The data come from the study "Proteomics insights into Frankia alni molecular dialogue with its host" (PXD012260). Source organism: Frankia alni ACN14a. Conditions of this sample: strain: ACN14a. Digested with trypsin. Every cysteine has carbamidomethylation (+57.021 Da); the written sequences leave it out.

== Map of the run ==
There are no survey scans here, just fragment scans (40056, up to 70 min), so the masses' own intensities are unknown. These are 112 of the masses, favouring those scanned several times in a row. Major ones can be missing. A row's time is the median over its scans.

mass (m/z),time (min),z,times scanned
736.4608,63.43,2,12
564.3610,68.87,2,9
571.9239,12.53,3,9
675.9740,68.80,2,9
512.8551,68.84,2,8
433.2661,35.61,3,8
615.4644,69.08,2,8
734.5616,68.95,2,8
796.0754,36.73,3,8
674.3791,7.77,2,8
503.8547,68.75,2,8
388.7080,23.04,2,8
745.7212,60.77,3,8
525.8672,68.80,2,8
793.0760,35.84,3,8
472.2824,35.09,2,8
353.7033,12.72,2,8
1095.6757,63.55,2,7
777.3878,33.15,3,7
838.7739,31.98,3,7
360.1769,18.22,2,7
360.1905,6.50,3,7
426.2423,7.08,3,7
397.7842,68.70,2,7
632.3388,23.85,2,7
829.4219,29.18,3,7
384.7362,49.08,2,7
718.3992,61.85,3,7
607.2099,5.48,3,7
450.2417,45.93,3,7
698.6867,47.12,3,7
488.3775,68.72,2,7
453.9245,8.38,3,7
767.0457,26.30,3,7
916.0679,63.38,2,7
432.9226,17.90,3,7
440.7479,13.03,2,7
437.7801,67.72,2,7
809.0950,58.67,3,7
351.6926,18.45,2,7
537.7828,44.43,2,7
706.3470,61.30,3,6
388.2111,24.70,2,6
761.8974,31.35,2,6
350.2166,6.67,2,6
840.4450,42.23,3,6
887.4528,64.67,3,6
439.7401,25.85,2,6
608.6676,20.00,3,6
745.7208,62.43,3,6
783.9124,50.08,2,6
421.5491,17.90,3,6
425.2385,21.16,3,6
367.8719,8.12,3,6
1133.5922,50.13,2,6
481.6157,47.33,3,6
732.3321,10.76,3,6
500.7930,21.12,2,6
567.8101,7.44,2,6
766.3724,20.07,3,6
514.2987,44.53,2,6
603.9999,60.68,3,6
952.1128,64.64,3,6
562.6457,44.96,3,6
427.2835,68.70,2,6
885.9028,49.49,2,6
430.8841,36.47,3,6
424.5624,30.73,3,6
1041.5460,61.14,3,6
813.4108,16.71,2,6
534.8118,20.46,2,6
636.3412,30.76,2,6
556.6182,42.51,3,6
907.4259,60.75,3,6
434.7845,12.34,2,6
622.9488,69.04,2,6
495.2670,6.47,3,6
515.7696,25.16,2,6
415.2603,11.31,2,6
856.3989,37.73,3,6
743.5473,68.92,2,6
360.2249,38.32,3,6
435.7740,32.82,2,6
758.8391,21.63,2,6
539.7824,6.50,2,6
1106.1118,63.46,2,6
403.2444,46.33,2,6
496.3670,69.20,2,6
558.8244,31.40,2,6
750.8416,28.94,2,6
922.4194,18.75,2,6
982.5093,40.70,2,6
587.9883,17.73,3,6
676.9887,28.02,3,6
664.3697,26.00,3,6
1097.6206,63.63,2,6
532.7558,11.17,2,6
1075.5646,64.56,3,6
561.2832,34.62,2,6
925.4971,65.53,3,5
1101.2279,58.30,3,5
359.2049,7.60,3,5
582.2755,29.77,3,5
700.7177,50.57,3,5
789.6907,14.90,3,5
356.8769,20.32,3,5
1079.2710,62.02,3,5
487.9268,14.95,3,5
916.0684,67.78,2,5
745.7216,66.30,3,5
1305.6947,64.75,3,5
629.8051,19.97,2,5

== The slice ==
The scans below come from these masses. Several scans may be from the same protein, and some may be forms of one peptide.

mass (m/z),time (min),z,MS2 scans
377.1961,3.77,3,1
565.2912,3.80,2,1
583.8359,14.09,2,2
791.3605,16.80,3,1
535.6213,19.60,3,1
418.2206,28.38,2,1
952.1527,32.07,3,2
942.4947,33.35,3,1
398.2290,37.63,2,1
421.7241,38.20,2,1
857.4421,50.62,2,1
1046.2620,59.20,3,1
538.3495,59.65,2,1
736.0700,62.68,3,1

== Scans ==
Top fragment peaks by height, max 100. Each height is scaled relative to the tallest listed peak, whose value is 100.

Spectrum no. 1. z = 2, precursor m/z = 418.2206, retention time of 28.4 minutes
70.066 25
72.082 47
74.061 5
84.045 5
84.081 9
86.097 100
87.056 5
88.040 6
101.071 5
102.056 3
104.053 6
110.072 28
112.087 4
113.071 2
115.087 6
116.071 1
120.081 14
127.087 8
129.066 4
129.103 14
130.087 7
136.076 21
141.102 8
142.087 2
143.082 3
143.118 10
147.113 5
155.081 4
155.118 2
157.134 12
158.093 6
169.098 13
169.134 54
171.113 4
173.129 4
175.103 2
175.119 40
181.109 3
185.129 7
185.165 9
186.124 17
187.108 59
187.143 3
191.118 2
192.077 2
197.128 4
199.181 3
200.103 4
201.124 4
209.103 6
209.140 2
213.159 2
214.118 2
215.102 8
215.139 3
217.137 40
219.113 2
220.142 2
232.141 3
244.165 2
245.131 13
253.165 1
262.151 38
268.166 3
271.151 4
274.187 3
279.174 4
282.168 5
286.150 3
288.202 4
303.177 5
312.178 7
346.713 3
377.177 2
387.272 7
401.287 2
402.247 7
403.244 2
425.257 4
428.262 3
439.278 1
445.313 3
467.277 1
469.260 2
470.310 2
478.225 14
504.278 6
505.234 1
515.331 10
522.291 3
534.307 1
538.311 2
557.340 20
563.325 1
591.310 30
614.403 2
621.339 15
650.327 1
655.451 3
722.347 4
Proposed sequence: LMLTDSR, 0.99
Protein: Cytochrome P450 (FRAAL0483, Q0RTE3)
Assigned peaks:
86.097 → imm L/I
217.137 → a2
175.119 → y1
262.151 → y2
591.310 → y5
478.225 → y4
245.131 → b2
158.093 → y1-17
88.040 → imm D
104.053 → imm M
74.061 → imm T
112.087 → imm R-17
722.347 → y6
377.177 → y3
Probable co-eluting peptide: GRGPVATVLVQR, charge 3, m/z 418.25; its peaks: b3 271.151, y2 303.177, y3 402.247, y4 515.331, b6 538.311, y5 614.403

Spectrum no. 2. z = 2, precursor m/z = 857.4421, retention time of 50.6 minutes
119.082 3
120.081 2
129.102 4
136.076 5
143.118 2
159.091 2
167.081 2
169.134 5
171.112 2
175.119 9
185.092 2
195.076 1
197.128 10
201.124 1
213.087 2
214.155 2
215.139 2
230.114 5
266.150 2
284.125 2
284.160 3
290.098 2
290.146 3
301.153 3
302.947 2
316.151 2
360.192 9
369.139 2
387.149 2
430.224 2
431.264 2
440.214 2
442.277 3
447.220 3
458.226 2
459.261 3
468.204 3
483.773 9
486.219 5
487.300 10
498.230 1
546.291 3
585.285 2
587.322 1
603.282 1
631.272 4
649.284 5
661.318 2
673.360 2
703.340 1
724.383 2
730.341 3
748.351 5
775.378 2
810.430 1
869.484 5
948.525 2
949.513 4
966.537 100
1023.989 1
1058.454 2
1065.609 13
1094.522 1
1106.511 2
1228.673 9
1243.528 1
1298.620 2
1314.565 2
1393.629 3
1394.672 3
Proposed sequence: SDSPVYVPPVADAGLAR, 0.99
Protein: D-amino acid dehydrogenase small subunit (FRAAL5656, Q0RE25)
Assigned peaks:
966.537 → y10
1065.609 → y11
487.300 → y5
197.128 → internal PV
1228.673 → y12
483.773 → y10(2+)
175.119 → y1
360.192 → internal PVY
169.134 → internal PV-28
649.284 → b6
136.076 → imm Y
748.351 → b7
486.219 → b5
869.484 → y9
949.513 → y10-17
631.272 → b6-18
284.160 → internal SPV
468.204 → b5-18
459.261 → internal PVYV
730.341 → b7-18
948.525 → y10-18
185.092 → internal SP
266.150 → internal SPV-18
369.139 → b4-18
387.149 → b4
1298.620 → b13
290.098 → b3
673.360 → y7
167.081 → internal SP-18
171.112 → internal VA
143.118 → internal VA-28
458.226 → a5

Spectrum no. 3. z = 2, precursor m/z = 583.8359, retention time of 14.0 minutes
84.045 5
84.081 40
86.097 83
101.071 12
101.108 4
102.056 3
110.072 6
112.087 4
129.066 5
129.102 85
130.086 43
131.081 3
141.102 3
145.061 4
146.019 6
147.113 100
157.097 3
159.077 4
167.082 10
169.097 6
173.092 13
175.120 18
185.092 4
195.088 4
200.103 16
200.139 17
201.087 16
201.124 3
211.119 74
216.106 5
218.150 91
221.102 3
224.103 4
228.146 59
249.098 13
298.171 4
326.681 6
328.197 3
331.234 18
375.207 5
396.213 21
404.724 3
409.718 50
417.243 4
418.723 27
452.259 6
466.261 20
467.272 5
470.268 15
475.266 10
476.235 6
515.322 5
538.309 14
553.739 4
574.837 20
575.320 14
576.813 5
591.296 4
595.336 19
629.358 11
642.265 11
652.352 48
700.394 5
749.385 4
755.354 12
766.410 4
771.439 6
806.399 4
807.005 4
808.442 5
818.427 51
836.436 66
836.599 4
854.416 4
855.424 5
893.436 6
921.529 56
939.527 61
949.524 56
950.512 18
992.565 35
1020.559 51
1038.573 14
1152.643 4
Proposed sequence: ARPAAAGGPSLAK, 0.99
Protein: Membrane protein insertase YidC (FRAAL6881, Q0RAN7)
Assigned peaks:
147.113 → y1
218.150 → y2
129.102 → y1-18
86.097 → imm L/I
211.119 → b2-17
836.436 → b10
939.527 → y11
228.146 → b2
921.529 → a11
949.524 → b11
818.427 → b10-18
1020.559 → b12
409.718 → b10-18(2+)
652.352 → b8
130.086 → y1-17
84.081 → imm K-17
992.565 → a12
418.723 → b10(2+)
574.837 → precursor-18(2+)
466.261 → b11-18(2+)
595.336 → b7
331.234 → y3
200.139 → y2-18
200.103 → internal AAG
470.268 → y11(2+)
538.309 → b6
575.320 → precursor-17(2+)
101.071 → internal AG-28
629.358 → y7
475.266 → b11(2+)
167.082 → internal PS-18
326.681 → b8(2+)
771.439 → y9
169.097 → internal PA
808.442 → a10
515.322 → y5
375.207 → b9(2+)
700.394 → y8
467.272 → b5
129.066 → internal AG
101.108 → imm K
112.087 → imm R-17
185.092 → internal PS
298.171 → b7(2+)
141.102 → internal PA-28
157.097 → internal PS-28
201.124 → y2-17
Probable co-eluting peptide: TM[+15.9949]GHAGAIVSGSSGTAQAK, charge 3, m/z 582.95; its peaks: y4 417.243, b7 642.265, y8 749.385, b8 755.354, y9 806.399, b9 854.416, y10 893.436

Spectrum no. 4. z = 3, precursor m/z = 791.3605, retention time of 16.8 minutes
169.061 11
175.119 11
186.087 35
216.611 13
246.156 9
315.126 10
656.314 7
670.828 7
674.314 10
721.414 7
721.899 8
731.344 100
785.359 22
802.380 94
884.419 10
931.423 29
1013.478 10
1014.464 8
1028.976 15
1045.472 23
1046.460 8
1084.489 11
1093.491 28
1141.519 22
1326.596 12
Proposed sequence: not identified

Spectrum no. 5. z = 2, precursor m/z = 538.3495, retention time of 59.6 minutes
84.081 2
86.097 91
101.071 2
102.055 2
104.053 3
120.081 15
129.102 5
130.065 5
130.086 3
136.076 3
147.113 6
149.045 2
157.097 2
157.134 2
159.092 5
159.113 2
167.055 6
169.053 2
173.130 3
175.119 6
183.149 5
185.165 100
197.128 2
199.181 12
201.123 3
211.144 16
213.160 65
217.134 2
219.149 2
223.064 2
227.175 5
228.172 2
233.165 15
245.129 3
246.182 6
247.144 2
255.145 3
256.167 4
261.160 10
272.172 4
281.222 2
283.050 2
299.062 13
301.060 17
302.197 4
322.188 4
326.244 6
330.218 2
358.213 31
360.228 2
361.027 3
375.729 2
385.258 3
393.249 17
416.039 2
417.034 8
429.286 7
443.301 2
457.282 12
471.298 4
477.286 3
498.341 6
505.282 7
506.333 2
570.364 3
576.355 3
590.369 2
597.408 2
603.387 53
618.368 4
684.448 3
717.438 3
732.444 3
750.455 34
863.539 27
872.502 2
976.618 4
Proposed sequence: VLIFPLFVK, 0.99
Protein: Membrane protein insertase YidC (FRAAL6881, Q0RAN7)
Assigned peaks:
185.165 → a2
86.097 → imm L/I
213.160 → b2
603.387 → y5
750.455 → y6
358.213 → internal IFP
863.539 → y7
393.249 → y3
211.144 → internal PL
233.165 → internal IF-28
120.081 → imm F
457.282 → internal PLFV
199.181 → internal LI-28
261.160 → internal IF
505.282 → internal FPLF
147.113 → y1
326.244 → b3
246.182 → y2
183.149 → internal PL-28
227.175 → internal LI
129.102 → y1-18
302.197 → y5(2+)
976.618 → y8
471.298 → internal LIFP
245.129 → internal FP
570.364 → b5
130.086 → y1-17
506.333 → y4
247.144 → internal FV
219.149 → internal FV-28
375.729 → y6(2+)
228.172 → y2-18
84.081 → imm K-17
217.134 → internal FP-28
360.228 → internal LFV

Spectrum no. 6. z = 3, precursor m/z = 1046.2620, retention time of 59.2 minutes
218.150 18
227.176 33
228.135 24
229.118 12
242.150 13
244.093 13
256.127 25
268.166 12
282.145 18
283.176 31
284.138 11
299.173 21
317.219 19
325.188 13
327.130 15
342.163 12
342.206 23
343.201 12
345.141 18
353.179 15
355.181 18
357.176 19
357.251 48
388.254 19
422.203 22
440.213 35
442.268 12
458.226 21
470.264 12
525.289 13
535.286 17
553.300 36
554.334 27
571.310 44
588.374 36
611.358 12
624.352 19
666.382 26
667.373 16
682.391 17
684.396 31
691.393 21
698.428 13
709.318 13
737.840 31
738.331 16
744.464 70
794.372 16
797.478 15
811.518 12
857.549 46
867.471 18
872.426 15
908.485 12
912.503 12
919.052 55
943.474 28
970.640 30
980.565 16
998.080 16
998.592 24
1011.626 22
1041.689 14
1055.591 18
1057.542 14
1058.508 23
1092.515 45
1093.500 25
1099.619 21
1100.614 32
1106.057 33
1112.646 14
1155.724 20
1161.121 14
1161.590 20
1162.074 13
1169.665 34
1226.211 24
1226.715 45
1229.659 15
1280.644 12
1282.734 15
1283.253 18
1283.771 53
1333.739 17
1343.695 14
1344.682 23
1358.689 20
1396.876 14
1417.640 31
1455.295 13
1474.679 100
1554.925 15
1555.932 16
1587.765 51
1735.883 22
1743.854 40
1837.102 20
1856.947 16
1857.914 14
Proposed sequence: unassigned

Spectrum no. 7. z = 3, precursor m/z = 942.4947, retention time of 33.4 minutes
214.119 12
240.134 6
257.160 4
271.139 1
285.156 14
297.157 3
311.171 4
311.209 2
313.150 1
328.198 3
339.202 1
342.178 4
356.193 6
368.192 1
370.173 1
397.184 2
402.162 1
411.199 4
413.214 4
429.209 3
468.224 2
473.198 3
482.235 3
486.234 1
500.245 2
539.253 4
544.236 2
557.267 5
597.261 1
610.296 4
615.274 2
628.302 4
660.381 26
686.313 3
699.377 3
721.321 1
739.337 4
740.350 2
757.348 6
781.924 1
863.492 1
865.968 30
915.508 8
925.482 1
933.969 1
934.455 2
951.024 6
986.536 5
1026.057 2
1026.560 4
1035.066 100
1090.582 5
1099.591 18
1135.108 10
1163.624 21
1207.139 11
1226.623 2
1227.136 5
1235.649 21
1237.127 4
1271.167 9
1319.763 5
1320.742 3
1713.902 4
Proposed sequence: AAAAAGSGAEPAAVPAAGDGAATRPVPAPAGVR, 0.90
Protein: Membrane protein insertase YidC (FRAAL6881, Q0RAN7)
Assigned peaks:
1035.066 → y23(2+)
865.968 → y19(2+)
660.381 → y14(2+)
1235.649 → y28(2+)
1163.624 → y26(2+)
1099.591 → y24(2+)
285.156 → b4
214.119 → b3
1207.139 → y27(2+)
1135.108 → y25(2+)
1271.167 → y29(2+)
915.508 → y20(2+)
951.024 → y21(2+)
240.134 → internal PAA
356.193 → b5
757.348 → b10
1090.582 → y24-18(2+)
557.267 → b8
1319.763 → y14
986.536 → y22(2+)
1227.136 → y28-17(2+)
739.337 → b10-18
628.302 → b9
257.160 → y2-17
539.253 → b8-18
610.296 → b9-18
1713.902 → y19-17
1026.560 → y23-17(2+)
413.214 → b6
328.198 → a5
482.235 → b7-18
297.157 → internal PAAG
1026.057 → y23-18(2+)
500.245 → b7
339.202 → internal PAAV
271.139 → internal AAAG
781.924 → y17(2+)

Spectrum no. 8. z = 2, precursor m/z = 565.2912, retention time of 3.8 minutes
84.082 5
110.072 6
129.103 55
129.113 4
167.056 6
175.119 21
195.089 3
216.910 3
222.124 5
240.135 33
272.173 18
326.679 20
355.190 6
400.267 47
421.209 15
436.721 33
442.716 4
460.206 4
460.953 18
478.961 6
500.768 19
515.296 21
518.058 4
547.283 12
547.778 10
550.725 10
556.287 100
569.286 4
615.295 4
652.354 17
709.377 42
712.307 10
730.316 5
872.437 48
Proposed sequence: EKYGHDKPR, 0.99
Protein: Membrane protein insertase YidC (FRAAL6881, Q0RAN7)
Assigned peaks:
556.287 → precursor-18(2+)
872.437 → y7
400.267 → y3
709.377 → y6
240.135 → b2-18
436.721 → y7(2+)
175.119 → y1
515.296 → y4
326.679 → y5(2+)
500.768 → y8(2+)
272.173 → y2
652.354 → y5
421.209 → b3
712.307 → b6-18
355.190 → y6(2+)
110.072 → imm H
730.316 → b6
84.082 → imm K-17
615.295 → b5
129.113 → imm R
195.089 → internal GH

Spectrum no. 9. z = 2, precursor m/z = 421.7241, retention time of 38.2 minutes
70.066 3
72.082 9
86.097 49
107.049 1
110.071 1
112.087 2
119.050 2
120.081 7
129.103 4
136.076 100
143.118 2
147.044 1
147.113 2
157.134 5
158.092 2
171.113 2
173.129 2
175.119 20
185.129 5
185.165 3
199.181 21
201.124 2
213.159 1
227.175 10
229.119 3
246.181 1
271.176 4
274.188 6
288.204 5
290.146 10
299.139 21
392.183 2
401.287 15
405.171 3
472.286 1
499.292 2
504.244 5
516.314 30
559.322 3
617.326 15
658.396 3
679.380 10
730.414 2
Proposed sequence: none found

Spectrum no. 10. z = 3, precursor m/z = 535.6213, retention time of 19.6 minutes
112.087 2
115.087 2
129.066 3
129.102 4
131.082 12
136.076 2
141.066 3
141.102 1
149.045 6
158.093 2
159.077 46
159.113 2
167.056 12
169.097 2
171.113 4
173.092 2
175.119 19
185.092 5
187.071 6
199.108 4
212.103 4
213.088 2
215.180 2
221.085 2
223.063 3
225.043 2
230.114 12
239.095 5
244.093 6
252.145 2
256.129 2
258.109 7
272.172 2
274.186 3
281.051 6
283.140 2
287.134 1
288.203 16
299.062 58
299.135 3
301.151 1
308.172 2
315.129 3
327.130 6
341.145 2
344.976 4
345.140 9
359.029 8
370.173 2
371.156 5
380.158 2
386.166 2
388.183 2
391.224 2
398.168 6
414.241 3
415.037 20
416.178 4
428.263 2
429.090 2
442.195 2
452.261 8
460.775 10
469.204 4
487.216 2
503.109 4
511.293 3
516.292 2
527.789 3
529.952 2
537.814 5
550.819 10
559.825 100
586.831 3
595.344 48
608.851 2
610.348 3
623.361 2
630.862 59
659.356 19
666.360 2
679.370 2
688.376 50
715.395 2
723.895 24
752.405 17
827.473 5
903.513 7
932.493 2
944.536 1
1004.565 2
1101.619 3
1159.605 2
Proposed sequence: TGADAAPTPARPAPGVR, 0.99
Protein: Membrane protein insertase YidC (FRAAL6881, Q0RAN7)
Assigned peaks:
559.825 → y11(2+)
630.862 → y13(2+)
688.376 → y14(2+)
595.344 → y12(2+)
159.077 → b2
723.895 → y15(2+)
175.119 → y1
752.405 → y16(2+)
131.082 → a2
230.114 → b3
460.775 → y9(2+)
550.819 → y11-18(2+)
345.140 → b4
452.261 → y9-17(2+)
258.109 → internal ADA
903.513 → y9-17
327.130 → b4-18
398.168 → b5-18
244.093 → internal GAD
187.071 → internal AD
212.103 → b3-18
199.108 → internal PT
469.204 → b6-18
171.113 → internal PT-28
416.178 → b5
141.066 → b2-18
129.066 → internal GA
274.186 → y2
315.129 → internal GADA
586.831 → y12-17(2+)
1101.619 → y11-17
169.097 → internal AP
158.093 → y1-17
388.183 → a5
679.370 → y14-18(2+)
529.952 → precursor-17(3+)
1004.565 → y10-17
428.263 → y4
112.087 → imm R-17
487.216 → b6
141.102 → internal AP-28

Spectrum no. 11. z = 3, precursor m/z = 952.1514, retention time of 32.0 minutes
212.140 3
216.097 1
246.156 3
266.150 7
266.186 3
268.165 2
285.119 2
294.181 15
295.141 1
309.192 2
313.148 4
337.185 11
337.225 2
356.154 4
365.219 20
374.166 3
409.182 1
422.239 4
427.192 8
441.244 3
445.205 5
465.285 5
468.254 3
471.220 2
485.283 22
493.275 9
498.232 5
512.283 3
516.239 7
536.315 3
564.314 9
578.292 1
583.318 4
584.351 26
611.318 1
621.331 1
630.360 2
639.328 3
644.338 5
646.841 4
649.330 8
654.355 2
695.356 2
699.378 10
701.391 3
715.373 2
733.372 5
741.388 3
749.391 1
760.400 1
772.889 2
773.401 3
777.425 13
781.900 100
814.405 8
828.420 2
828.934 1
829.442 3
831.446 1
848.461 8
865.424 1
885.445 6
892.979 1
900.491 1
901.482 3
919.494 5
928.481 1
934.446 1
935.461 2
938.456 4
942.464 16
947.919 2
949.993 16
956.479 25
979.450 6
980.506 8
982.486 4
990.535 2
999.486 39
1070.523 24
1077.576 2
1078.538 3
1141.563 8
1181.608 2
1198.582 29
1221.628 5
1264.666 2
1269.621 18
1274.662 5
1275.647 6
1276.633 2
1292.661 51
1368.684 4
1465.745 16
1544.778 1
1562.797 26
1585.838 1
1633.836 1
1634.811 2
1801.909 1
Proposed sequence: SGASAAAKPSQPPAAPPVAGAAGGADDVPAAAR, 0.99
Protein: Membrane protein insertase YidC (FRAAL6881, Q0RAN7)
Assigned peaks:
781.900 → y18(2+)
1292.661 → b15
999.486 → y11
1198.582 → y14
1562.797 → y18
584.351 → y6
956.479 → b11
1070.523 → y12
485.283 → y5
365.219 → internal APPV
1269.621 → y15
949.993 → y22(2+)
942.464 → y10
1465.745 → y17
294.181 → internal PPV
337.185 → internal PPAA
699.378 → y7
493.275 → internal PPVAGA
1141.563 → y13
427.192 → b6-18
814.405 → y8
516.239 → b7
266.150 → internal PPA
885.445 → y9
1275.647 → b15-17
498.232 → b7-18
445.205 → b6
1274.662 → b15-18
919.494 → b22-18(2+)
733.372 → y17(2+)
644.338 → b8
1221.628 → b14
422.239 → internal PPVAG
356.154 → b5-18
646.841 → b15(2+)
938.456 → b11-18
313.148 → internal PSQ
1368.684 → y16
468.254 → y5-17
441.244 → internal KPSQ
741.388 → b9
246.156 → y2
1078.538 → b26(2+)
374.166 → b5
1264.666 → a15
828.420 → b10
772.889 → y18-18(2+)
285.119 → b4-18
268.165 → internal PVA
695.356 → b16(2+)
1633.836 → y19
928.481 → b22(2+)
578.292 → internal PSQPPA
1585.838 → b18
828.934 → b19(2+)
295.141 → internal PSQ-18
892.979 → b21(2+)
1801.909 → y21
611.318 → b14(2+)
1544.778 → y18-18
216.097 → b3

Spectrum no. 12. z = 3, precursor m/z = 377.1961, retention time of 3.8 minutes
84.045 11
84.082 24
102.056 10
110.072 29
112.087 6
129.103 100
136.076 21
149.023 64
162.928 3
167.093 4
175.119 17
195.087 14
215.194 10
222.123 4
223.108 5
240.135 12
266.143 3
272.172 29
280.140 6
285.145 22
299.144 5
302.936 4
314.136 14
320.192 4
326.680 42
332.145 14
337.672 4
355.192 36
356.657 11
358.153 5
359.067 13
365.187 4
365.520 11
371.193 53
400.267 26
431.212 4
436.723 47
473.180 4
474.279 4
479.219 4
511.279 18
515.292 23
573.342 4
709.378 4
The same neutral mass as scan 8, in a different charge state and at about the same time. Shared peaks include that scan's y1, y2, y3, y4, y5(2+), y6, y6(2+) and y7(2+).
Proposed sequence: EKYGHDKPR, 0.99
Protein: Membrane protein insertase YidC (FRAAL6881, Q0RAN7)
Assigned peaks:
371.193 → precursor-18(3+)
436.723 → y7(2+)
326.680 → y5(2+)
355.192 → y6(2+)
110.072 → imm H
272.172 → y2
400.267 → y3
84.082 → imm K-17
515.292 → y4
136.076 → imm Y
175.119 → y1
195.087 → internal GH
240.135 → b2-18
356.657 → b6-18(2+)
84.045 → imm E-18
102.056 → a1
112.087 → imm R-17
299.144 → b5-18(2+)
358.153 → internal YGH
167.093 → internal GH-28
709.378 → y6
473.180 → internal YGHD

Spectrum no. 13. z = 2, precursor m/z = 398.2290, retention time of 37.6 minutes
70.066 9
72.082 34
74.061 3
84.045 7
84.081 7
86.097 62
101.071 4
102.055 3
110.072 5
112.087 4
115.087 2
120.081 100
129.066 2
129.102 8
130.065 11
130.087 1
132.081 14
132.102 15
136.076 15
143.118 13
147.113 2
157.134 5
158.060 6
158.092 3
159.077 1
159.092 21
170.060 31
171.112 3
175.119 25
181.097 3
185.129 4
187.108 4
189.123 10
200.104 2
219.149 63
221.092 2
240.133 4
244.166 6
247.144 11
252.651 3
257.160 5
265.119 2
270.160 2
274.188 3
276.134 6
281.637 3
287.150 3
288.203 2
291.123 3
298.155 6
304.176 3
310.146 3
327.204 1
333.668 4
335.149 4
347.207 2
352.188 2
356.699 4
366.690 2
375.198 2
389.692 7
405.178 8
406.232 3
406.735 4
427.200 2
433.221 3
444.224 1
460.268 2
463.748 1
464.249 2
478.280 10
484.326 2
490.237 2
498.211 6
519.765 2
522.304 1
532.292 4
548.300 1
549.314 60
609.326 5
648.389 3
Proposed sequence: FVAGFVR, 0.99
Protein: D-amino acid dehydrogenase small subunit (FRAAL5656, Q0RE25)
Assigned peaks:
120.081 → imm F
219.149 → a2
549.314 → y5
72.082 → imm V
175.119 → y1
143.118 → internal VA-28
247.144 → b2
478.280 → y4
276.134 → internal AGF
257.160 → y2-17
101.071 → internal AG-28
532.292 → y5-17
112.087 → imm R-17
648.389 → y6
158.092 → y1-17
171.112 → internal VA
274.188 → y2
129.066 → internal AG
460.268 → y4-18

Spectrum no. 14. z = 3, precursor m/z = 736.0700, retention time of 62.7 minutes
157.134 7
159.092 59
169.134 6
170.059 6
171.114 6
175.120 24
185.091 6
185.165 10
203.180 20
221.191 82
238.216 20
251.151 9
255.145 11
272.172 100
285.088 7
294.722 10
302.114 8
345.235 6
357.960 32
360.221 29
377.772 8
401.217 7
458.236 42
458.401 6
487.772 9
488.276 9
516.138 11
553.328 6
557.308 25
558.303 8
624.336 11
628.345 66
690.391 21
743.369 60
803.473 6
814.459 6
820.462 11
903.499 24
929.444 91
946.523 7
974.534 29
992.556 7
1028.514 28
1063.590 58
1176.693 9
Proposed sequence: unidentified

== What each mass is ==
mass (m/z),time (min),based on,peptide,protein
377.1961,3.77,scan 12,EKYGHDKPR,Membrane protein insertase YidC (Q0RAN7)
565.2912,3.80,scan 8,EKYGHDKPR,Membrane protein insertase YidC (Q0RAN7)
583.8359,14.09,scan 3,ARPAAAGGPSLAK,Membrane protein insertase YidC (Q0RAN7)
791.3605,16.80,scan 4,unassigned,-
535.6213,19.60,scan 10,TGADAAPTPARPAPGVR,Membrane protein insertase YidC (Q0RAN7)
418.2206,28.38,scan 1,LMLTDSR,Cytochrome P450 (Q0RTE3)
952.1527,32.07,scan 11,SGASAAAKPSQPPAAPPVAGAAGGADDVPAAAR,Membrane protein insertase YidC (Q0RAN7)
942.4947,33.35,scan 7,AAAAAGSGAEPAAVPAAGDGAATRPVPAPAGVR,Membrane protein insertase YidC (Q0RAN7)
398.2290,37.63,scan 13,FVAGFVR,D-amino acid dehydrogenase small subunit (Q0RE25)
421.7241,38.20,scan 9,unassigned,-
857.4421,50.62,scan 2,SDSPVYVPPVADAGLAR,D-amino acid dehydrogenase small subunit (Q0RE25)
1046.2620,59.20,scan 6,unassigned,-
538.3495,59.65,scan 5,VLIFPLFVK,Membrane protein insertase YidC (Q0RAN7)
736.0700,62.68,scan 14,unassigned,-

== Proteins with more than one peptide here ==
- Scans 2 and 13: 2 peptides of D-amino acid dehydrogenase small subunit (FRAAL5656, Q0RE25). These scans cover residues 89-112 of its 429 residues.
- Scans 3, 5, 7, 8, 10, 11 and 12: 6 peptides of Membrane protein insertase YidC (FRAAL6881, Q0RAN7). These scans cover residues 45-53, 73-81, 276-292, 301-313, 359-391 and 416-448 of its 470 residues.